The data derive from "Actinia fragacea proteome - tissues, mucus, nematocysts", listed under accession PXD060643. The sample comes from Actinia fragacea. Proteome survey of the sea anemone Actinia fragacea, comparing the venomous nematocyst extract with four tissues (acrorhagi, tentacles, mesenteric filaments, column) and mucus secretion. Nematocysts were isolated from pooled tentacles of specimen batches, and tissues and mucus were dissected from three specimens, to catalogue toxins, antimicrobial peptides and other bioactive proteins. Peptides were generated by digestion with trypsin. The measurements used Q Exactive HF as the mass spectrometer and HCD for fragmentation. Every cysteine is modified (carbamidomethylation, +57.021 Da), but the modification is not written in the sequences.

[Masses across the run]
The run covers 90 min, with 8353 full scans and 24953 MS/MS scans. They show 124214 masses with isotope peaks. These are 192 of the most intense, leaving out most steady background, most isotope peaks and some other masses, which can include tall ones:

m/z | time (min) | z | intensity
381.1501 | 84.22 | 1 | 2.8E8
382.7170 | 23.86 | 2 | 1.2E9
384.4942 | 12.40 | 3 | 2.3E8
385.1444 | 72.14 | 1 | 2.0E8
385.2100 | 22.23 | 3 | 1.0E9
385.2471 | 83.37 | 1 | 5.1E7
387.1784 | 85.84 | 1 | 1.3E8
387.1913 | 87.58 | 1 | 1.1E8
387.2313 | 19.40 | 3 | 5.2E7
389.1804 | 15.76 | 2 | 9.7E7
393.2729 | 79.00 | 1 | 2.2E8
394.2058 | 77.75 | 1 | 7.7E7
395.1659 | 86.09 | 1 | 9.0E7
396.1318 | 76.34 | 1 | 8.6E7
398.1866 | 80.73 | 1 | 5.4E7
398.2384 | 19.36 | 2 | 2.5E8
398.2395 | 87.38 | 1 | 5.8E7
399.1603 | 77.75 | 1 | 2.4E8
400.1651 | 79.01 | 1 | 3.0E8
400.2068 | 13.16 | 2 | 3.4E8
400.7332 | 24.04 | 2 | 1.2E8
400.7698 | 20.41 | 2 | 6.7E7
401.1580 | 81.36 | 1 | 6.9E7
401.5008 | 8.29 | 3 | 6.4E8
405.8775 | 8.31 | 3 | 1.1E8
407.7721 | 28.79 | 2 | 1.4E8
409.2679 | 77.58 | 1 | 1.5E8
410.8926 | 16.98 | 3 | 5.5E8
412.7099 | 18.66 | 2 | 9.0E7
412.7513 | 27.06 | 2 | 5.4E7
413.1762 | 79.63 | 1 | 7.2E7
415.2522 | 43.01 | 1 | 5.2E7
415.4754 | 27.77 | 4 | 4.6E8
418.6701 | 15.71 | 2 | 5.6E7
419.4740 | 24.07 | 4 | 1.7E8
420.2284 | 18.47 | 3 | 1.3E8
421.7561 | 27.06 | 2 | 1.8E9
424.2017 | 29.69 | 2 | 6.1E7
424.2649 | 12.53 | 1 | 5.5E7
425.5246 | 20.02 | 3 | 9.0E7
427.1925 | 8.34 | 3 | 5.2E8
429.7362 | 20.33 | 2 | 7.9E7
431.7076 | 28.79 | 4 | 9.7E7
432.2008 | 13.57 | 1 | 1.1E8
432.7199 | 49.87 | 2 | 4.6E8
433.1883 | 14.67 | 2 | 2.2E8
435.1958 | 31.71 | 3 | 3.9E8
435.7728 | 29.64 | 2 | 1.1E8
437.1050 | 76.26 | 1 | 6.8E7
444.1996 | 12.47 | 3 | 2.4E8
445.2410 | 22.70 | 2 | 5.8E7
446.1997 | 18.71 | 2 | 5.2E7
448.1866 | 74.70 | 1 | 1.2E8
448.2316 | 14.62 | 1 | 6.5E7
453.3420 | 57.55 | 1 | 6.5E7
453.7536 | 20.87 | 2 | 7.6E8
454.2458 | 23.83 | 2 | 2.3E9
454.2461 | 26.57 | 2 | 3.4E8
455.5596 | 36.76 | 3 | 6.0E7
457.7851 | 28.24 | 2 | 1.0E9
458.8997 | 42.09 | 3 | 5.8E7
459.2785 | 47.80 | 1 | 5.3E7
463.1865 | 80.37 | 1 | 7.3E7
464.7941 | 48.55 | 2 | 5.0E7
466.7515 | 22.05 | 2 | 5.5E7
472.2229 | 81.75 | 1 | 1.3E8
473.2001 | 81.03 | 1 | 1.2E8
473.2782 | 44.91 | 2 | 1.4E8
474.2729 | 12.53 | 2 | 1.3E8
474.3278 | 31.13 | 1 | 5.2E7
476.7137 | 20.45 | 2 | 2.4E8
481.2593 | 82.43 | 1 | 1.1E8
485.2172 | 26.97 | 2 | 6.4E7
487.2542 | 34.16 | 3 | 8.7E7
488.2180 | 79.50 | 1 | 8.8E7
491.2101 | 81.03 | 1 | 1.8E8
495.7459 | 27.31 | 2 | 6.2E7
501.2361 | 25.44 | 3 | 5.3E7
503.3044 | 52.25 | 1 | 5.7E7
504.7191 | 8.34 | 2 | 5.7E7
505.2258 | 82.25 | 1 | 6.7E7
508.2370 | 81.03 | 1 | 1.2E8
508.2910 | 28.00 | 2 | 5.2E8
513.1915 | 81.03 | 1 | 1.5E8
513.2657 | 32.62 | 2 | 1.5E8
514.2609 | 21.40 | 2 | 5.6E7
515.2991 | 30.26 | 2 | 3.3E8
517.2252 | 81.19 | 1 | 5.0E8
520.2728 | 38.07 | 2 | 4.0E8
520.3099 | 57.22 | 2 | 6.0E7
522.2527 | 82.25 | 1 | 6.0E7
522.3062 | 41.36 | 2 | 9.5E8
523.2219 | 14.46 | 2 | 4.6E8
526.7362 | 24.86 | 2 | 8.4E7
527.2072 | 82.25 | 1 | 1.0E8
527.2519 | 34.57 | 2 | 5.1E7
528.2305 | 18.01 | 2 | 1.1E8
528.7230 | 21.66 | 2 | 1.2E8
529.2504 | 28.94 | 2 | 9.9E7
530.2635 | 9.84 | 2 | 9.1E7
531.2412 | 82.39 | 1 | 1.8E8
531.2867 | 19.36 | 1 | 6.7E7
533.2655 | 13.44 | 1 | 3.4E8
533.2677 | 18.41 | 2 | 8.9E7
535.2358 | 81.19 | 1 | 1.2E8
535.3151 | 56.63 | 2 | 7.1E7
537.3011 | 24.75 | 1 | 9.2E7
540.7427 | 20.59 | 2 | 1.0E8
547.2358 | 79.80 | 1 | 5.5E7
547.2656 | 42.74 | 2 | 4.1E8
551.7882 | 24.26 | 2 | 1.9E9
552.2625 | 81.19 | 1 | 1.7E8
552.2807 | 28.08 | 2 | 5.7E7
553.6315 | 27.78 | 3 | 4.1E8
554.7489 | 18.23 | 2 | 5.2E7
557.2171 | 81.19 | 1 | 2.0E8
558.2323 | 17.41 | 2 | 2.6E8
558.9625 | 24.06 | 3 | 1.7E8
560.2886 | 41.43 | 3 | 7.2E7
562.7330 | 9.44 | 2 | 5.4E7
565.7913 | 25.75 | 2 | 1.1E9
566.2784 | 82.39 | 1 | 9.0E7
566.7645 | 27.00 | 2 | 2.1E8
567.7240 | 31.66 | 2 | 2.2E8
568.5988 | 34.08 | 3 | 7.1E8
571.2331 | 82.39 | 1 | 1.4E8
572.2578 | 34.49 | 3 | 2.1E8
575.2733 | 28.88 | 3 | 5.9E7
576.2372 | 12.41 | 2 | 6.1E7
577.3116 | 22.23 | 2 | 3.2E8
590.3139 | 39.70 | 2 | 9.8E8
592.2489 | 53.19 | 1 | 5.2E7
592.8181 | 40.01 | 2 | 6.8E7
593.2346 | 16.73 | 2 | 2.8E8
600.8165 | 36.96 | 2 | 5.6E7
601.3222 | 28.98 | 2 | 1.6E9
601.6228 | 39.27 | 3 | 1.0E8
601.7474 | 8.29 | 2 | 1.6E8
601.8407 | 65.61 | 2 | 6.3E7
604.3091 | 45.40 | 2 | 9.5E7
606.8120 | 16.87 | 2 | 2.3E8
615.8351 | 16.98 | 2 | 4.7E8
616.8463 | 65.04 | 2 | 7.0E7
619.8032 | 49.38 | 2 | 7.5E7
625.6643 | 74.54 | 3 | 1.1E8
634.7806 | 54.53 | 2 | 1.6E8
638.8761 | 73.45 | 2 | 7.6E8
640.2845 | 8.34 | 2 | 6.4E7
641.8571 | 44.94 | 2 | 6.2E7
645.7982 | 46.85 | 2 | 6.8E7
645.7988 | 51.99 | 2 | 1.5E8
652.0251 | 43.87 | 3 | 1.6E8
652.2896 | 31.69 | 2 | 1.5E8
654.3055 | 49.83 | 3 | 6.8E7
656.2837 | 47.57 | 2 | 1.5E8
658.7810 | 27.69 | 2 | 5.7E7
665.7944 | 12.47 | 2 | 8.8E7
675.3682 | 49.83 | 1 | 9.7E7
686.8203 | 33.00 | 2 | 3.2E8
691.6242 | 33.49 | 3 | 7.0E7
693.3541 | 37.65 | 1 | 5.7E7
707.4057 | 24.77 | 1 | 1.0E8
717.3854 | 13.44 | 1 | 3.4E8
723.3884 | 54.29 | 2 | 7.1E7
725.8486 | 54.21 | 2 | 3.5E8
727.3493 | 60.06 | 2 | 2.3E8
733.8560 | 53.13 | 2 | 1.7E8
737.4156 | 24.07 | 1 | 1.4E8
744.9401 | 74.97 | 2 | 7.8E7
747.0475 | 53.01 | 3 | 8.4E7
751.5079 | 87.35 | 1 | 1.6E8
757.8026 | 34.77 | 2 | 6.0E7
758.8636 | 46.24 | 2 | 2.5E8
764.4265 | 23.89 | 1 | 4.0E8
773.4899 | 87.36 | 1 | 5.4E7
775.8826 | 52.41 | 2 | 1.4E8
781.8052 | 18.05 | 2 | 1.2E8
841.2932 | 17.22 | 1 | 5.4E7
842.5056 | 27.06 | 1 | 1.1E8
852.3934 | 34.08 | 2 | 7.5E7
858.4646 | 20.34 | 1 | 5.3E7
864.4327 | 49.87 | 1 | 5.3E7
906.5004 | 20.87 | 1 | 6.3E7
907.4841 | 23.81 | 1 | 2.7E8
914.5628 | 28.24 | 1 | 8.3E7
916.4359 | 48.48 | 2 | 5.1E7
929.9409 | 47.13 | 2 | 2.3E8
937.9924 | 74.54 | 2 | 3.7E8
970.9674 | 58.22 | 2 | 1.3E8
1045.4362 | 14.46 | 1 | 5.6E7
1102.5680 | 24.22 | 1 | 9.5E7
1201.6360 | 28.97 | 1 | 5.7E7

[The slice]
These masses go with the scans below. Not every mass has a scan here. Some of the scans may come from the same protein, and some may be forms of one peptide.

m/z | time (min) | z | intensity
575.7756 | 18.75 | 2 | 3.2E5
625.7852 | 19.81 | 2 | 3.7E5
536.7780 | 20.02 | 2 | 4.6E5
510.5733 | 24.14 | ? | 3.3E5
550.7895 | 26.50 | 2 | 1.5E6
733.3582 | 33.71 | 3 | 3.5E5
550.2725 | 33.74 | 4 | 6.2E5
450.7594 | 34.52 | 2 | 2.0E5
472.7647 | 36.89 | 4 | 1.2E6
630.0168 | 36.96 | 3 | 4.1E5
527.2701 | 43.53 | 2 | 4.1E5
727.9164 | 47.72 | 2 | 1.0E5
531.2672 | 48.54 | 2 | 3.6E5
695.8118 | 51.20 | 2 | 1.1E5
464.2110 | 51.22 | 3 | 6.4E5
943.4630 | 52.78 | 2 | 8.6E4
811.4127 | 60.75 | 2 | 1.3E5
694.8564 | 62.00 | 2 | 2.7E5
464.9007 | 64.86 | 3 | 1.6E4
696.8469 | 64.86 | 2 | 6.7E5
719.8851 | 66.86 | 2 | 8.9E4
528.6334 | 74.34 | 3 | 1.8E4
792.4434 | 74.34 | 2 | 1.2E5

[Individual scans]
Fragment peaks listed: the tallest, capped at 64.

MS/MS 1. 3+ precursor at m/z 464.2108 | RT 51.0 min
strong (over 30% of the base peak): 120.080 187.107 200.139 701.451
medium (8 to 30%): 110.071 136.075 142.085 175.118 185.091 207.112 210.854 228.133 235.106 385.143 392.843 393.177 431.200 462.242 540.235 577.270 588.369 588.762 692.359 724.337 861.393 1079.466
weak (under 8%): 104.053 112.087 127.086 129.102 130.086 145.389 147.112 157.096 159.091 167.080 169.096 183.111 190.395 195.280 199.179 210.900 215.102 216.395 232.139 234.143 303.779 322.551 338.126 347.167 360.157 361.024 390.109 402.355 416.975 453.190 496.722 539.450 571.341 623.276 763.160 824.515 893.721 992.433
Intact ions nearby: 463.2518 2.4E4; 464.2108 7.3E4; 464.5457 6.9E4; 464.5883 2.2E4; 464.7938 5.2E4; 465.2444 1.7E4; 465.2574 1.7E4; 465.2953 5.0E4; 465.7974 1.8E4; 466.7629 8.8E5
Best match: DVPSMHFDWTR
Confidence: 0.99
Source protein: Polyhomeotic-like protein 2 (LOC116299855, A0A6P8IEM9, Actinia tenebrosa)
Labelled peaks:
m/z 175.118: y1
m/z 462.242: y3
m/z 577.270: y4
m/z 724.337: y5
m/z 861.393: y6
m/z 431.200: y6++
m/z 992.433: y7
m/z 496.722: y7++
m/z 1079.466: y8
m/z 540.235: y8++
m/z 588.762: y9++
m/z 392.843: y9+++
m/z 215.102: b2
m/z 187.107: a2
m/z 157.096: internal PS-CO
m/z 167.080: internal PS-H2O
m/z 185.091: internal PS
m/z 453.190: internal PSMH
m/z 104.053: imm. M
m/z 110.071: imm. H
m/z 112.087: imm. R-NH3
m/z 120.080: imm. F
m/z 159.091: imm. W
m/z 393.177: y9+++ isotope

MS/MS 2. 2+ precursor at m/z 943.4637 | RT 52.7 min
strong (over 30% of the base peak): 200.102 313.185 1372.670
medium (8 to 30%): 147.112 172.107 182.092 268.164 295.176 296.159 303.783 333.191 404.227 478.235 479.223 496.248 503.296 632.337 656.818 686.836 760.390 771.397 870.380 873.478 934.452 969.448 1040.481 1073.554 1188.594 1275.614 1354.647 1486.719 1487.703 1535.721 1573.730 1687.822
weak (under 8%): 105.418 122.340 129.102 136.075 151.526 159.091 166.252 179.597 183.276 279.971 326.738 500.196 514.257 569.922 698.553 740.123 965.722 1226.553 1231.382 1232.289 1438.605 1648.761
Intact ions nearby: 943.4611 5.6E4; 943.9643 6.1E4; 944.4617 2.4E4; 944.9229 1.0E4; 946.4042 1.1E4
Best match: QAISNPSDEALQEVAWK
Confidence: 0.99
Source protein: Protein FAM49B-like (LOC116296881, A0A6P8I001, Actinia tenebrosa)
Labelled peaks:
m/z 147.112: y1
m/z 333.191: y2
m/z 404.227: y3
m/z 503.296: y4
m/z 632.337: y5
m/z 760.390: y6
m/z 873.478: y7
m/z 1073.554: y9
m/z 1188.594: y10
m/z 1275.614: y11
m/z 1372.670: y12
m/z 686.836: y12++
m/z 1486.719: y13
m/z 1573.730: y14
m/z 200.102: b2
m/z 313.185: b3
m/z 514.257: b5
m/z 129.102: y1-H2O
m/z 1354.647: y12-H2O
m/z 182.092: b2-H2O
m/z 295.176: b3-H2O
m/z 296.159: b3-NH3
m/z 496.248: b5-H2O
m/z 1535.721: b15-H2O
m/z 172.107: a2
m/z 934.452: p-H2O++
m/z 500.196: internal PSDEA
m/z 159.091: imm. W

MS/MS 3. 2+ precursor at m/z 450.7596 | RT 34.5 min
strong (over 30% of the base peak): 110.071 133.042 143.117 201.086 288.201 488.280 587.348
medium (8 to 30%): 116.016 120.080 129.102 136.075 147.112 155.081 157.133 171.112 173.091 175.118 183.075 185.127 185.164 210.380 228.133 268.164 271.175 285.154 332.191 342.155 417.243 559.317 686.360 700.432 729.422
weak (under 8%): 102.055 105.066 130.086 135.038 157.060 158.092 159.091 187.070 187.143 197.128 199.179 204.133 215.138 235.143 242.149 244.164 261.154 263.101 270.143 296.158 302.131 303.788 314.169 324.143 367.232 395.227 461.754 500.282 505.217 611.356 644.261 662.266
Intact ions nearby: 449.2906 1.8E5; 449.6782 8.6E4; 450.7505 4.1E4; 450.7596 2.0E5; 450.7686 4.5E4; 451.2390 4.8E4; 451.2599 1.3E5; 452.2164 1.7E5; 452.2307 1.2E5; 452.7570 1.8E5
Best match: EALVAELR
Confidence: 0.99
Source protein: Leucine-rich repeat flightless-interacting protein 2-like (LOC116294515, A0A6P8HS56, Actinia tenebrosa)
Labelled peaks:
m/z 175.118: y1
m/z 288.201: y2
m/z 417.243: y3
m/z 488.280: y4
m/z 587.348: y5
m/z 700.432: y6
m/z 201.086: b2
m/z 314.169: b3
m/z 158.092: y1-NH3
m/z 271.175: y2-NH3
m/z 183.075: b2-H2O
m/z 296.158: b3-H2O
m/z 395.227: b4-H2O
m/z 102.055: a1
m/z 173.091: a2

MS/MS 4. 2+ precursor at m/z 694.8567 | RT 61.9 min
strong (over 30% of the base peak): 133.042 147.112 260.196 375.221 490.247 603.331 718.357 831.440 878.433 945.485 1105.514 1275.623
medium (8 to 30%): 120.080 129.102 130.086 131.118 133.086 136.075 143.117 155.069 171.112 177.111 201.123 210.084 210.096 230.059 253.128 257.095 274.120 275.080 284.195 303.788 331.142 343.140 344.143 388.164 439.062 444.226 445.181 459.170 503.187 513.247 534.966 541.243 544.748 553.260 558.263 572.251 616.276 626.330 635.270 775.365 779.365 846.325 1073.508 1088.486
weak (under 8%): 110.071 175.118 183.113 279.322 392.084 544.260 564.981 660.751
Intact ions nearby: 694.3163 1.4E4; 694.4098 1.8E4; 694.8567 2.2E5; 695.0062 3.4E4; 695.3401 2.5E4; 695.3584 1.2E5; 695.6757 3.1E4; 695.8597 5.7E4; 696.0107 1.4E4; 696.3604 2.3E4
Best match: LGICNIDLDDLK
Confidence: 0.99
Source protein: Uncharacterized protein LOC116289893 (LOC116289893, A0A6P8HC41, Actinia tenebrosa)
Labelled peaks:
m/z 147.112: y1
m/z 260.196: y2
m/z 375.221: y3
m/z 490.247: y4
m/z 603.331: y5
m/z 718.357: y6
m/z 831.440: y7
m/z 945.485: y8
m/z 1105.514: y9
m/z 553.260: y9++
m/z 1275.623: y11
m/z 171.112: b2
m/z 284.195: b3
m/z 444.226: b4
m/z 558.263: b5
m/z 129.102: y1-H2O
m/z 130.086: y1-NH3
m/z 1088.486: y9-NH3
m/z 544.260: y9-H2O++
m/z 544.748: y9-NH3++
m/z 541.243: b5-NH3
m/z 143.117: a2
m/z 274.120: internal IC
m/z 275.080: internal CN
m/z 331.142: internal GIC
m/z 344.143: internal DLD
m/z 388.164: internal ICN
m/z 445.181: internal GICN
m/z 459.170: internal DLDD
m/z 503.187: internal CNID
m/z 133.042: imm. C(cam)

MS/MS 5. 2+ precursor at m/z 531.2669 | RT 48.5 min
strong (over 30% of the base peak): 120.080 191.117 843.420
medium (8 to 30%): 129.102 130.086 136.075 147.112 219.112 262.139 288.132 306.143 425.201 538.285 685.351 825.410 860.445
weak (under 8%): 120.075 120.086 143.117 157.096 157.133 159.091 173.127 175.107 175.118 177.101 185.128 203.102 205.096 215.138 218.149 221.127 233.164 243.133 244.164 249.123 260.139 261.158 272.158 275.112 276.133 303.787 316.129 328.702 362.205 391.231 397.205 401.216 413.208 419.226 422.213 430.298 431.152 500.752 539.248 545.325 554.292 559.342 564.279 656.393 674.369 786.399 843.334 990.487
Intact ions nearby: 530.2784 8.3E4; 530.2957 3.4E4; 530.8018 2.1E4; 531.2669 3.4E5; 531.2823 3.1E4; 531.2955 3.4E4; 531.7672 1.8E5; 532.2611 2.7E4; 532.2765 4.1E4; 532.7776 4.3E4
Best match: AFGTFLYDK
Confidence: 0.99
Source protein: Sodium/potassium-transporting ATPase subunit beta-1-like (LOC116291650, A0A6P8HFV6, Actinia tenebrosa)
Labelled peaks:
m/z 147.112: y1
m/z 262.139: y2
m/z 425.201: y3
m/z 538.285: y4
m/z 685.351: y5
m/z 786.399: y6
m/z 843.420: y7
m/z 422.213: y7++
m/z 990.487: y8
m/z 219.112: b2
m/z 276.133: b3
m/z 129.102: y1-H2O
m/z 130.086: y1-NH3
m/z 825.410: y7-H2O
m/z 413.208: y7-H2O++
m/z 191.117: a2
m/z 177.101: internal FG-CO
m/z 205.096: internal FG
m/z 221.127: internal TF-CO
m/z 233.164: internal FL-CO
m/z 249.123: internal TF
m/z 261.158: internal FL
m/z 288.132: internal FGT-H2O
m/z 306.143: internal FGT
m/z 362.205: internal TFL
m/z 419.226: internal GTFL
m/z 539.248: internal FLYD
m/z 120.080: imm. F
m/z 136.075: imm. Y

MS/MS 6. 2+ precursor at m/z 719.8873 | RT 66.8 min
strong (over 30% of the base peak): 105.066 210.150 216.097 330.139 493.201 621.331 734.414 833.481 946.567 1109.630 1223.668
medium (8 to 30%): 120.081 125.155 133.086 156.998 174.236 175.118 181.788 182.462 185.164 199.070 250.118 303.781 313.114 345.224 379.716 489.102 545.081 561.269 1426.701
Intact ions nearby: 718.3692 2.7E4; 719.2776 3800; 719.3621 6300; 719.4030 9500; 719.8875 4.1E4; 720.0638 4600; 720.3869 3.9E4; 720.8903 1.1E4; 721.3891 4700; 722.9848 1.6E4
Best match: SQNYIVLFEGIR
Confidence: 0.99
Source protein: Metalloendopeptidase (LOC116297953, A0A6P8IBG5, Actinia tenebrosa)
Labelled peaks:
m/z 175.118: y1
m/z 345.224: y3
m/z 621.331: y5
m/z 734.414: y6
m/z 833.481: y7
m/z 946.567: y8
m/z 1109.630: y9
m/z 1223.668: y10
m/z 216.097: b2
m/z 330.139: b3
m/z 493.201: b4
m/z 199.070: b2-NH3
m/z 313.114: b3-NH3
m/z 120.081: imm. F

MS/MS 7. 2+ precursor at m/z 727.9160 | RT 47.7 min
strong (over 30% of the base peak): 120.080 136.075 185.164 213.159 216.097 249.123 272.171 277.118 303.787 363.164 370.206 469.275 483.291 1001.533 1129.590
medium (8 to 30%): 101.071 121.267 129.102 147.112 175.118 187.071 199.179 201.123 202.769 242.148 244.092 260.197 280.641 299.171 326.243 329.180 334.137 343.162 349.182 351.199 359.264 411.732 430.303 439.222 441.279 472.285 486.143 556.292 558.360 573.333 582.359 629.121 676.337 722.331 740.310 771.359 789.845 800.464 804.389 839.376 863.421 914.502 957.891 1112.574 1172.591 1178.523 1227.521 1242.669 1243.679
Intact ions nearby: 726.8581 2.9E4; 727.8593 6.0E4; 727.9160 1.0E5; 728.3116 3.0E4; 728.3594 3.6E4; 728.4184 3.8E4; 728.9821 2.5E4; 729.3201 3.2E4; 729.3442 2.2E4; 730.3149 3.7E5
Best match: LVLQSNNLTSLPR
Confidence: 0.99
Source protein: Leucine-rich repeat protein soc-2 homolog (LOC116301832, A0A6P8IJ61, Actinia tenebrosa)
Labelled peaks:
m/z 175.118: y1
m/z 272.171: y2
m/z 472.285: y4
m/z 573.333: y5
m/z 800.464: y7
m/z 914.502: y8
m/z 1001.533: y9
m/z 1129.590: y10
m/z 1242.669: y11
m/z 213.159: b2
m/z 326.243: b3
m/z 1112.574: y10-NH3
m/z 556.292: y10-H2O++
m/z 185.164: a2
m/z 329.180: internal LQS
m/z 101.071: imm. Q
m/z 1243.679: y11 isotope

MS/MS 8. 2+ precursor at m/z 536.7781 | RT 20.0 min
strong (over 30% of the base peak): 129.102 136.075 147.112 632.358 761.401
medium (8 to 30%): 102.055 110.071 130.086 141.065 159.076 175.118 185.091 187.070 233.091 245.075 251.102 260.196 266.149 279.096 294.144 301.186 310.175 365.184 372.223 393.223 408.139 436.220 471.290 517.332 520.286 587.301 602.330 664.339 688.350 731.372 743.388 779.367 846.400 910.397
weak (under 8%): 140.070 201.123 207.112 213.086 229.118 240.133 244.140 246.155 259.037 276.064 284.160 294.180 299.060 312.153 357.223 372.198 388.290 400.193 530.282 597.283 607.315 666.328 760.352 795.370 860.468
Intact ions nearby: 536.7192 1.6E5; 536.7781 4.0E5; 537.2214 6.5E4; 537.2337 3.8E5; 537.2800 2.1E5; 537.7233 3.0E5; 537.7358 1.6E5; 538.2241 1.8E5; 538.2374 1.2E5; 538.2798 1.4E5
Best match: (pyro)-QTVEDEKLK
Confidence: 0.99
Source protein: Heat shock cognate 71 kDa protein (LOC116288647, A0A6P8HFH9, Actinia tenebrosa)
Labelled peaks:
m/z 147.112: y1
m/z 260.196: y2
m/z 388.290: y3
m/z 517.332: y4
m/z 632.358: y5
m/z 761.401: y6
m/z 860.468: y7
m/z 213.086: b2
m/z 312.153: b3
m/z 129.102: y1-H2O
m/z 130.086: y1-NH3
m/z 743.388: y6-H2O
m/z 372.198: y6-H2O++
m/z 294.144: b3-H2O
m/z 185.091: a2
m/z 284.160: a3
m/z 102.055: imm. E

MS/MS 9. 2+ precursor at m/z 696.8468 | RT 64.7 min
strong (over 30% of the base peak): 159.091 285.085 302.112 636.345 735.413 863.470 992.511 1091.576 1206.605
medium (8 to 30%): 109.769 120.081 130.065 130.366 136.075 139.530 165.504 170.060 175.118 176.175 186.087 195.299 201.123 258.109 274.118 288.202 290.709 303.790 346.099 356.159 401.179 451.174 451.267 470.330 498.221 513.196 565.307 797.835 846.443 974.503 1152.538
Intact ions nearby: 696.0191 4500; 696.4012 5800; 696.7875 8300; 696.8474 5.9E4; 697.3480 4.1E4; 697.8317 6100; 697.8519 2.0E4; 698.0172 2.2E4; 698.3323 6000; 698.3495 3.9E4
Best match: WDVEQVANYIR
Confidence: 0.99
Source protein: Polyhomeotic-like protein 2 (LOC116299855, A0A6P8IEM9, Actinia tenebrosa)
Labelled peaks:
m/z 175.118: y1
m/z 288.202: y2
m/z 451.267: y3
m/z 565.307: y4
m/z 636.345: y5
m/z 735.413: y6
m/z 863.470: y7
m/z 992.511: y8
m/z 1091.576: y9
m/z 1206.605: y10
m/z 302.112: b2
m/z 401.179: b3
m/z 846.443: y7-NH3
m/z 974.503: y8-H2O
m/z 274.118: a2
m/z 186.087: internal AN
m/z 258.109: internal EQ
m/z 136.075: imm. Y
m/z 159.091: imm. W

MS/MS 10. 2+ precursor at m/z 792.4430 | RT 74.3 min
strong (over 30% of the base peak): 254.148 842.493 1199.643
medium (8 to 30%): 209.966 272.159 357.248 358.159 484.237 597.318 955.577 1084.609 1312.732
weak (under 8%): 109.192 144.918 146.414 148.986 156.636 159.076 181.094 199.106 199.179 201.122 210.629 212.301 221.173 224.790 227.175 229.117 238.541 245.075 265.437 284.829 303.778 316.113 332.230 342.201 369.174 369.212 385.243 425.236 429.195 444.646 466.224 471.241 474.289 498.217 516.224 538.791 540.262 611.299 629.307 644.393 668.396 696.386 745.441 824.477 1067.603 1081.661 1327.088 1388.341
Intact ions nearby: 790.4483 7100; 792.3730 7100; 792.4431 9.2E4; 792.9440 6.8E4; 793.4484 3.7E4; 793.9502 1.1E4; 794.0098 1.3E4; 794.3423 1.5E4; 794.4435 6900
Best match: ASLIDEIPTGLDLVK
Confidence: 0.99
Source protein: Eukaryotic translation initiation factor 3 subunit M (LOC116304035, A0A6P8IRN8, Actinia tenebrosa)
Labelled peaks:
m/z 474.289: y4
m/z 644.393: y6
m/z 745.441: y7
m/z 842.493: y8
m/z 955.577: y9
m/z 1084.609: y10
m/z 1199.643: y11
m/z 1312.732: y12
m/z 159.076: b2
m/z 272.159: b3
m/z 385.243: b4
m/z 629.307: b6
m/z 824.477: y8-H2O
m/z 1067.603: y10-NH3
m/z 254.148: b3-H2O
m/z 611.299: b6-H2O
m/z 357.248: a4
m/z 181.094: internal PT-H2O
m/z 199.106: internal PT
m/z 199.179: internal LI-CO
m/z 201.122: internal SL
m/z 227.175: internal LI
m/z 229.117: internal ID
m/z 245.075: internal DE
m/z 342.201: internal LID
m/z 358.159: internal IDE
m/z 369.212: internal IPTG
m/z 471.241: internal LIDE
m/z 484.237: internal PTGLD
m/z 597.318: internal PTGLDL

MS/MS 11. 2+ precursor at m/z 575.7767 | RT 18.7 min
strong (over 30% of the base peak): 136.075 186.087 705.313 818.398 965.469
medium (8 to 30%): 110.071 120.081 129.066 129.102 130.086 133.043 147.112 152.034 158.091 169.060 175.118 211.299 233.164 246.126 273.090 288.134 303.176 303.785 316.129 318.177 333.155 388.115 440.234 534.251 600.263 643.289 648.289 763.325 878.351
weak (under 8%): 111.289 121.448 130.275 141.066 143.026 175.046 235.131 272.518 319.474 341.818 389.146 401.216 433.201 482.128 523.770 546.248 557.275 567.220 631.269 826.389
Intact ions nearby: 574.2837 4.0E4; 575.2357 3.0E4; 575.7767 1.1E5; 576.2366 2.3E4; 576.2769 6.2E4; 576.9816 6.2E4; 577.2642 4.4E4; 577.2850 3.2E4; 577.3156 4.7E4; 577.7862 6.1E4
Best match: GQFLGNTDGNK
Confidence: 0.99
Source protein: Probable S-adenosylmethionine-dependent methyltransferase At5g38780 isoform X1 (LOC116292085, A0A6P8HRC1, Actinia tenebrosa)
Labelled peaks:
m/z 147.112: y1
m/z 318.177: y3
m/z 433.201: y4
m/z 534.251: y5
m/z 648.289: y6
m/z 705.313: y7
m/z 818.398: y8
m/z 965.469: y9
m/z 186.087: b2
m/z 333.155: b3
m/z 129.102: y1-H2O
m/z 130.086: y1-NH3
m/z 631.269: y6-NH3
m/z 169.060: b2-NH3
m/z 316.129: b3-NH3
m/z 158.091: a2
m/z 120.081: imm. F

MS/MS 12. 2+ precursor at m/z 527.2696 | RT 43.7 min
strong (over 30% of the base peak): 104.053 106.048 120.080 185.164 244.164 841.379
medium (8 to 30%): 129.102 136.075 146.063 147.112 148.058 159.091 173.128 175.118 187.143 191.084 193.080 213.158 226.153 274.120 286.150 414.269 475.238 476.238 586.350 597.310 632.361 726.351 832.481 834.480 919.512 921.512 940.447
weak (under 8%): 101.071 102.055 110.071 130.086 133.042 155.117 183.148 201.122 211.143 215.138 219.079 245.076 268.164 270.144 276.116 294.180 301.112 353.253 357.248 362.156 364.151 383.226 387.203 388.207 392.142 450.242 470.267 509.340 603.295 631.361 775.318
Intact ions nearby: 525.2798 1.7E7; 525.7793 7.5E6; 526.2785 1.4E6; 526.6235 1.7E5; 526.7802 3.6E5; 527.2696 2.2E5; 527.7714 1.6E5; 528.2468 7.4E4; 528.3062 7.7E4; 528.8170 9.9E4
Best match: IVDEFFQR
Confidence: 0.99
Source protein: Probable S-adenosylmethionine-dependent methyltransferase At5g38780 isoform X1 (LOC116292085, A0A6P8HRC1, Actinia tenebrosa)
Labelled peaks:
m/z 175.118: y1
m/z 450.242: y3
m/z 597.310: y4
m/z 726.351: y5
m/z 841.379: y6
m/z 940.447: y7
m/z 213.158: b2
m/z 286.150: y2-NH3
m/z 185.164: a2
m/z 392.142: internal DEF
m/z 101.071: imm. Q
m/z 102.055: imm. E
m/z 120.080: imm. F

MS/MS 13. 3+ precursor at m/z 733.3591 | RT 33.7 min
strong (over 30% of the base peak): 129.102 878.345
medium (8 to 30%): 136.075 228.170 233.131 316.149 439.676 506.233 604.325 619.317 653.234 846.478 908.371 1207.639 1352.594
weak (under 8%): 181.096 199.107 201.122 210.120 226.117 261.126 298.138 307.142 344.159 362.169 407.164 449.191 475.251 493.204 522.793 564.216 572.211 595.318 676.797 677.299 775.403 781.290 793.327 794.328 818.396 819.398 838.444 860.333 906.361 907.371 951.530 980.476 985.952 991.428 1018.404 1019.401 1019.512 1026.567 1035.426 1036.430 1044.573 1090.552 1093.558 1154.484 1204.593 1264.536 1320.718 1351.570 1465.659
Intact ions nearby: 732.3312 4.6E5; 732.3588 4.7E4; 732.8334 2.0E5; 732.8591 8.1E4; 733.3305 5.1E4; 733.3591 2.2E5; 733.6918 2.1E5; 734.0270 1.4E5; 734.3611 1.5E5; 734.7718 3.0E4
Best match: VKPGDHVIPTYIPQCGECK
Confidence: 0.99
Source protein: S-(hydroxymethyl)glutathione dehydrogenase (LOC116288230, A0A6P8HDZ0, Actinia tenebrosa)
Labelled peaks:
m/z 307.142: y2
m/z 493.204: y4
m/z 653.234: y5
m/z 781.290: y6
m/z 878.345: y7
m/z 439.676: y7++
m/z 991.428: y8
m/z 1154.484: y9
m/z 1352.594: y11
m/z 676.797: y11++
m/z 1465.659: y12
m/z 985.952: y17++
m/z 228.170: b2
m/z 846.478: b8
m/z 1044.573: b10
m/z 522.793: b10++
m/z 1207.639: b11
m/z 604.325: b11++
m/z 1320.718: b12
m/z 129.102: y1-H2O
m/z 860.333: y7-H2O
m/z 1026.567: b10-H2O
m/z 595.318: b11-H2O++
m/z 181.096: internal PT-H2O
m/z 199.107: internal PT
m/z 226.117: internal PQ
m/z 344.159: internal PTY-H2O
m/z 362.169: internal PTY
m/z 407.164: internal PGDH
m/z 475.251: internal IPTY
m/z 506.233: internal PGDHV
m/z 572.211: internal PQCGE
m/z 619.317: internal PGDHVI
m/z 136.075: imm. Y
Probable co-eluting peptide: ISDLQNDLDNCR/2 at m/z 731.83, with b2 201.122, b3 316.149, y3 449.191, y4 564.216, y5 677.299

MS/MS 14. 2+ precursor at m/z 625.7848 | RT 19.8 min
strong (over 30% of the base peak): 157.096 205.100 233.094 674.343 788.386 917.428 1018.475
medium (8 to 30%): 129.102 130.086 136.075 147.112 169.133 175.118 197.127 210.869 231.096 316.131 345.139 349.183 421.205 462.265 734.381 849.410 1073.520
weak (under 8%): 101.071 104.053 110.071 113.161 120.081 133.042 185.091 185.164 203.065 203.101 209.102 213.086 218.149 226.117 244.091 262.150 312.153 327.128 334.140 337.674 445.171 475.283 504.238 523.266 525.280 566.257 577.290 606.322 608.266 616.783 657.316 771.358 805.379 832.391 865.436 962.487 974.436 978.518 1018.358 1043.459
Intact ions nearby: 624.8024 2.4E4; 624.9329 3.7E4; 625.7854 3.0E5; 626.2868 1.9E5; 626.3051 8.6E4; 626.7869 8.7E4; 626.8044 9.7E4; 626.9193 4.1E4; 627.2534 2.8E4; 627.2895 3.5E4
Best match: TMTENPDISSR
Confidence: 0.99
Source protein: Protein FAM49B-like (LOC116296881, A0A6P8I001, Actinia tenebrosa)
Labelled peaks:
m/z 175.118: y1
m/z 262.150: y2
m/z 349.183: y3
m/z 462.265: y4
m/z 577.290: y5
m/z 674.343: y6
m/z 337.674: y6++
m/z 788.386: y7
m/z 917.428: y8
m/z 1018.475: y9
m/z 233.094: b2
m/z 334.140: b3
m/z 657.316: y6-NH3
m/z 771.358: y7-NH3
m/z 566.257: y10-H2O++
m/z 316.131: b3-H2O
m/z 445.171: b4-H2O
m/z 205.100: a2
m/z 616.783: p-H2O++
m/z 185.091: internal PD-CO
m/z 203.101: internal TE-CO
m/z 213.086: internal PD
m/z 231.096: internal TE
m/z 244.091: internal EN
m/z 327.128: internal NPD
m/z 345.139: internal TEN
m/z 104.053: imm. M

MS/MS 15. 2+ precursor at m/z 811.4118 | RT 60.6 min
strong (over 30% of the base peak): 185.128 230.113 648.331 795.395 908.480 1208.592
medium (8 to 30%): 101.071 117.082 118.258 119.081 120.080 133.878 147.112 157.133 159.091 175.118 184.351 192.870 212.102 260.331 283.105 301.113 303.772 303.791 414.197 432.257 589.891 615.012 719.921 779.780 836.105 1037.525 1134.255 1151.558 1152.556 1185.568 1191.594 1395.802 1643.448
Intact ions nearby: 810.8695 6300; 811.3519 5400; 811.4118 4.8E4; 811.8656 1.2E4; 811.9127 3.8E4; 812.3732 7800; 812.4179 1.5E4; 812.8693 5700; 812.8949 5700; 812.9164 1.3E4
Best match: IATQGNEIFSEWVK
Confidence: 0.99
Source protein: Metalloendopeptidase (LOC116297953, A0A6P8IBG5, Actinia tenebrosa)
Labelled peaks:
m/z 147.112: y1
m/z 432.257: y3
m/z 648.331: y5
m/z 795.395: y6
m/z 908.480: y7
m/z 1037.525: y8
m/z 1151.558: y9
m/z 1208.592: y10
m/z 185.128: b2
m/z 157.133: a2
m/z 212.102: internal TQ-H2O
m/z 230.113: internal TQ
m/z 301.113: internal GNE
m/z 414.197: internal GNEI
m/z 101.071: imm. Q
m/z 120.080: imm. F
m/z 159.091: imm. W
m/z 1152.556: y9 isotope

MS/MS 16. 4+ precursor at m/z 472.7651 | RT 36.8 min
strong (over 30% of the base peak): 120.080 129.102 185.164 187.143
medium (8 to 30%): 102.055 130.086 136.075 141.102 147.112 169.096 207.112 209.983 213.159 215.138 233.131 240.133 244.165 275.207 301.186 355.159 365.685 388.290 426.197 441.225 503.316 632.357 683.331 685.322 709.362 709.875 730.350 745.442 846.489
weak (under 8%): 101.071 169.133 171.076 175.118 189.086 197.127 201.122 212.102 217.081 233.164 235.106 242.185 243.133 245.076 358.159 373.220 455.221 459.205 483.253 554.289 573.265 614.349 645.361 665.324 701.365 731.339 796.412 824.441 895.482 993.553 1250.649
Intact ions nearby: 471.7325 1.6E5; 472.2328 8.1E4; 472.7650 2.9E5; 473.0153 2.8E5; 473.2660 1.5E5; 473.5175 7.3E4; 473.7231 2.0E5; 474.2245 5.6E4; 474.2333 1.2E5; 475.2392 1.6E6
Best match: VIEKPAGEAFTLEDIKK
Confidence: 0.99
Source protein: Alanine--glyoxylate aminotransferase (LOC116300507, A0A6P8ICF4, Actinia tenebrosa)
Labelled peaks:
m/z 147.112: y1
m/z 275.207: y2
m/z 388.290: y3
m/z 503.316: y4
m/z 632.357: y5
m/z 745.442: y6
m/z 373.220: y6++
m/z 846.489: y7
m/z 993.553: y8
m/z 1250.649: y11
m/z 709.875: y13++
m/z 213.159: b2
m/z 824.441: b8
m/z 895.482: b9
m/z 129.102: y1-H2O
m/z 130.086: y1-NH3
m/z 614.349: y5-H2O
m/z 701.365: y13-NH3++
m/z 185.164: a2
m/z 355.159: internal PAGE
m/z 358.159: internal LED
m/z 426.197: internal PAGEA
m/z 459.205: internal TLED
m/z 573.265: internal PAGEAF
m/z 102.055: imm. E
m/z 120.080: imm. F

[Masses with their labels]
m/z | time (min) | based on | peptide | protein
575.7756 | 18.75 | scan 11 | GQFLGNTDGNK | Probable S-adenosylmethionine-dependent methyltransferase At5g38780 isoform X1 (A0A6P8HRC1)
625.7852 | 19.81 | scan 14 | TMTENPDISSR | Protein FAM49B-like (A0A6P8I001)
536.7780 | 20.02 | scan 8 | (pyro)-QTVEDEKLK | Heat shock cognate 71 kDa protein (A0A6P8HFH9)
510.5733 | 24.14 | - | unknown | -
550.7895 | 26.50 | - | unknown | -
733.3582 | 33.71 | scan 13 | VKPGDHVIPTYIPQCGECK | S-(hydroxymethyl)glutathione dehydrogenase (A0A6P8HDZ0)
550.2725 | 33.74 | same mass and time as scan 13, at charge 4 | VKPGDHVIPTYIPQCGECK | S-(hydroxymethyl)glutathione dehydrogenase (A0A6P8HDZ0)
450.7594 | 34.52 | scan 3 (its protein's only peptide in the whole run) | EALVAELR | Leucine-rich repeat flightless-interacting protein 2-like (A0A6P8HS56) (rests on one peptide)
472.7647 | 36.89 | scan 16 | VIEKPAGEAFTLEDIKK | Alanine--glyoxylate aminotransferase (A0A6P8ICF4)
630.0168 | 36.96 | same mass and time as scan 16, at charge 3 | VIEKPAGEAFTLEDIKK | Alanine--glyoxylate aminotransferase (A0A6P8ICF4)
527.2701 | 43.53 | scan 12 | IVDEFFQR | Probable S-adenosylmethionine-dependent methyltransferase At5g38780 isoform X1 (A0A6P8HRC1)
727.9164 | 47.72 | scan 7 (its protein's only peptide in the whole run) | LVLQSNNLTSLPR | Leucine-rich repeat protein soc-2 homolog (A0A6P8IJ61) (rests on one peptide)
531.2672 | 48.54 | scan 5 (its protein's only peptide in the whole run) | AFGTFLYDK | Sodium/potassium-transporting ATPase subunit beta-1-like (A0A6P8HFV6) (rests on one peptide)
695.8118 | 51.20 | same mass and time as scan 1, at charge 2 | DVPSMHFDWTR | Polyhomeotic-like protein 2 (A0A6P8IEM9)
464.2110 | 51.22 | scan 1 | DVPSMHFDWTR | Polyhomeotic-like protein 2 (A0A6P8IEM9)
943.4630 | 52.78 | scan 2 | QAISNPSDEALQEVAWK | Protein FAM49B-like (A0A6P8I001)
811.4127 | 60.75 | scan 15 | IATQGNEIFSEWVK | Metalloendopeptidase (A0A6P8IBG5)
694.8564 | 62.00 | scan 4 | LGICNIDLDDLK | Uncharacterized protein LOC116289893 (A0A6P8HC41)
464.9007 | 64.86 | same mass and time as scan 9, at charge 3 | WDVEQVANYIR | Polyhomeotic-like protein 2 (A0A6P8IEM9)
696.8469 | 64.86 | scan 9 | WDVEQVANYIR | Polyhomeotic-like protein 2 (A0A6P8IEM9)
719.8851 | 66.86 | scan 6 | SQNYIVLFEGIR | Metalloendopeptidase (A0A6P8IBG5)
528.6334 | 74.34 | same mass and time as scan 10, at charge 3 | ASLIDEIPTGLDLVK | Eukaryotic translation initiation factor 3 subunit M (A0A6P8IRN8)
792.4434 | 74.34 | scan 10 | ASLIDEIPTGLDLVK | Eukaryotic translation initiation factor 3 subunit M (A0A6P8IRN8)

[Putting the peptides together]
- Scans 1 and 9: 2 peptides of Polyhomeotic-like protein 2 (LOC116299855, A0A6P8IEM9, Actinia tenebrosa). These scans cover residues 193-203 and 220-230 of its 291 residues.
- Scans 2 and 14: 2 peptides of Protein FAM49B-like (LOC116296881, A0A6P8I001, Actinia tenebrosa). These scans cover residues 66-82 and 233-243 of its 324 residues.
- Scans 6 and 15: 2 peptides of Metalloendopeptidase (LOC116297953, A0A6P8IBG5, Actinia tenebrosa). These scans cover residues 344-357 and 672-683 of its 704 residues.
- Scans 11 and 12: 2 peptides of Probable S-adenosylmethionine-dependent methyltransferase At5g38780 isoform X1 (LOC116292085, A0A6P8HRC1, Actinia tenebrosa). These scans cover residues 244-254 and 369-376 of its 402 residues.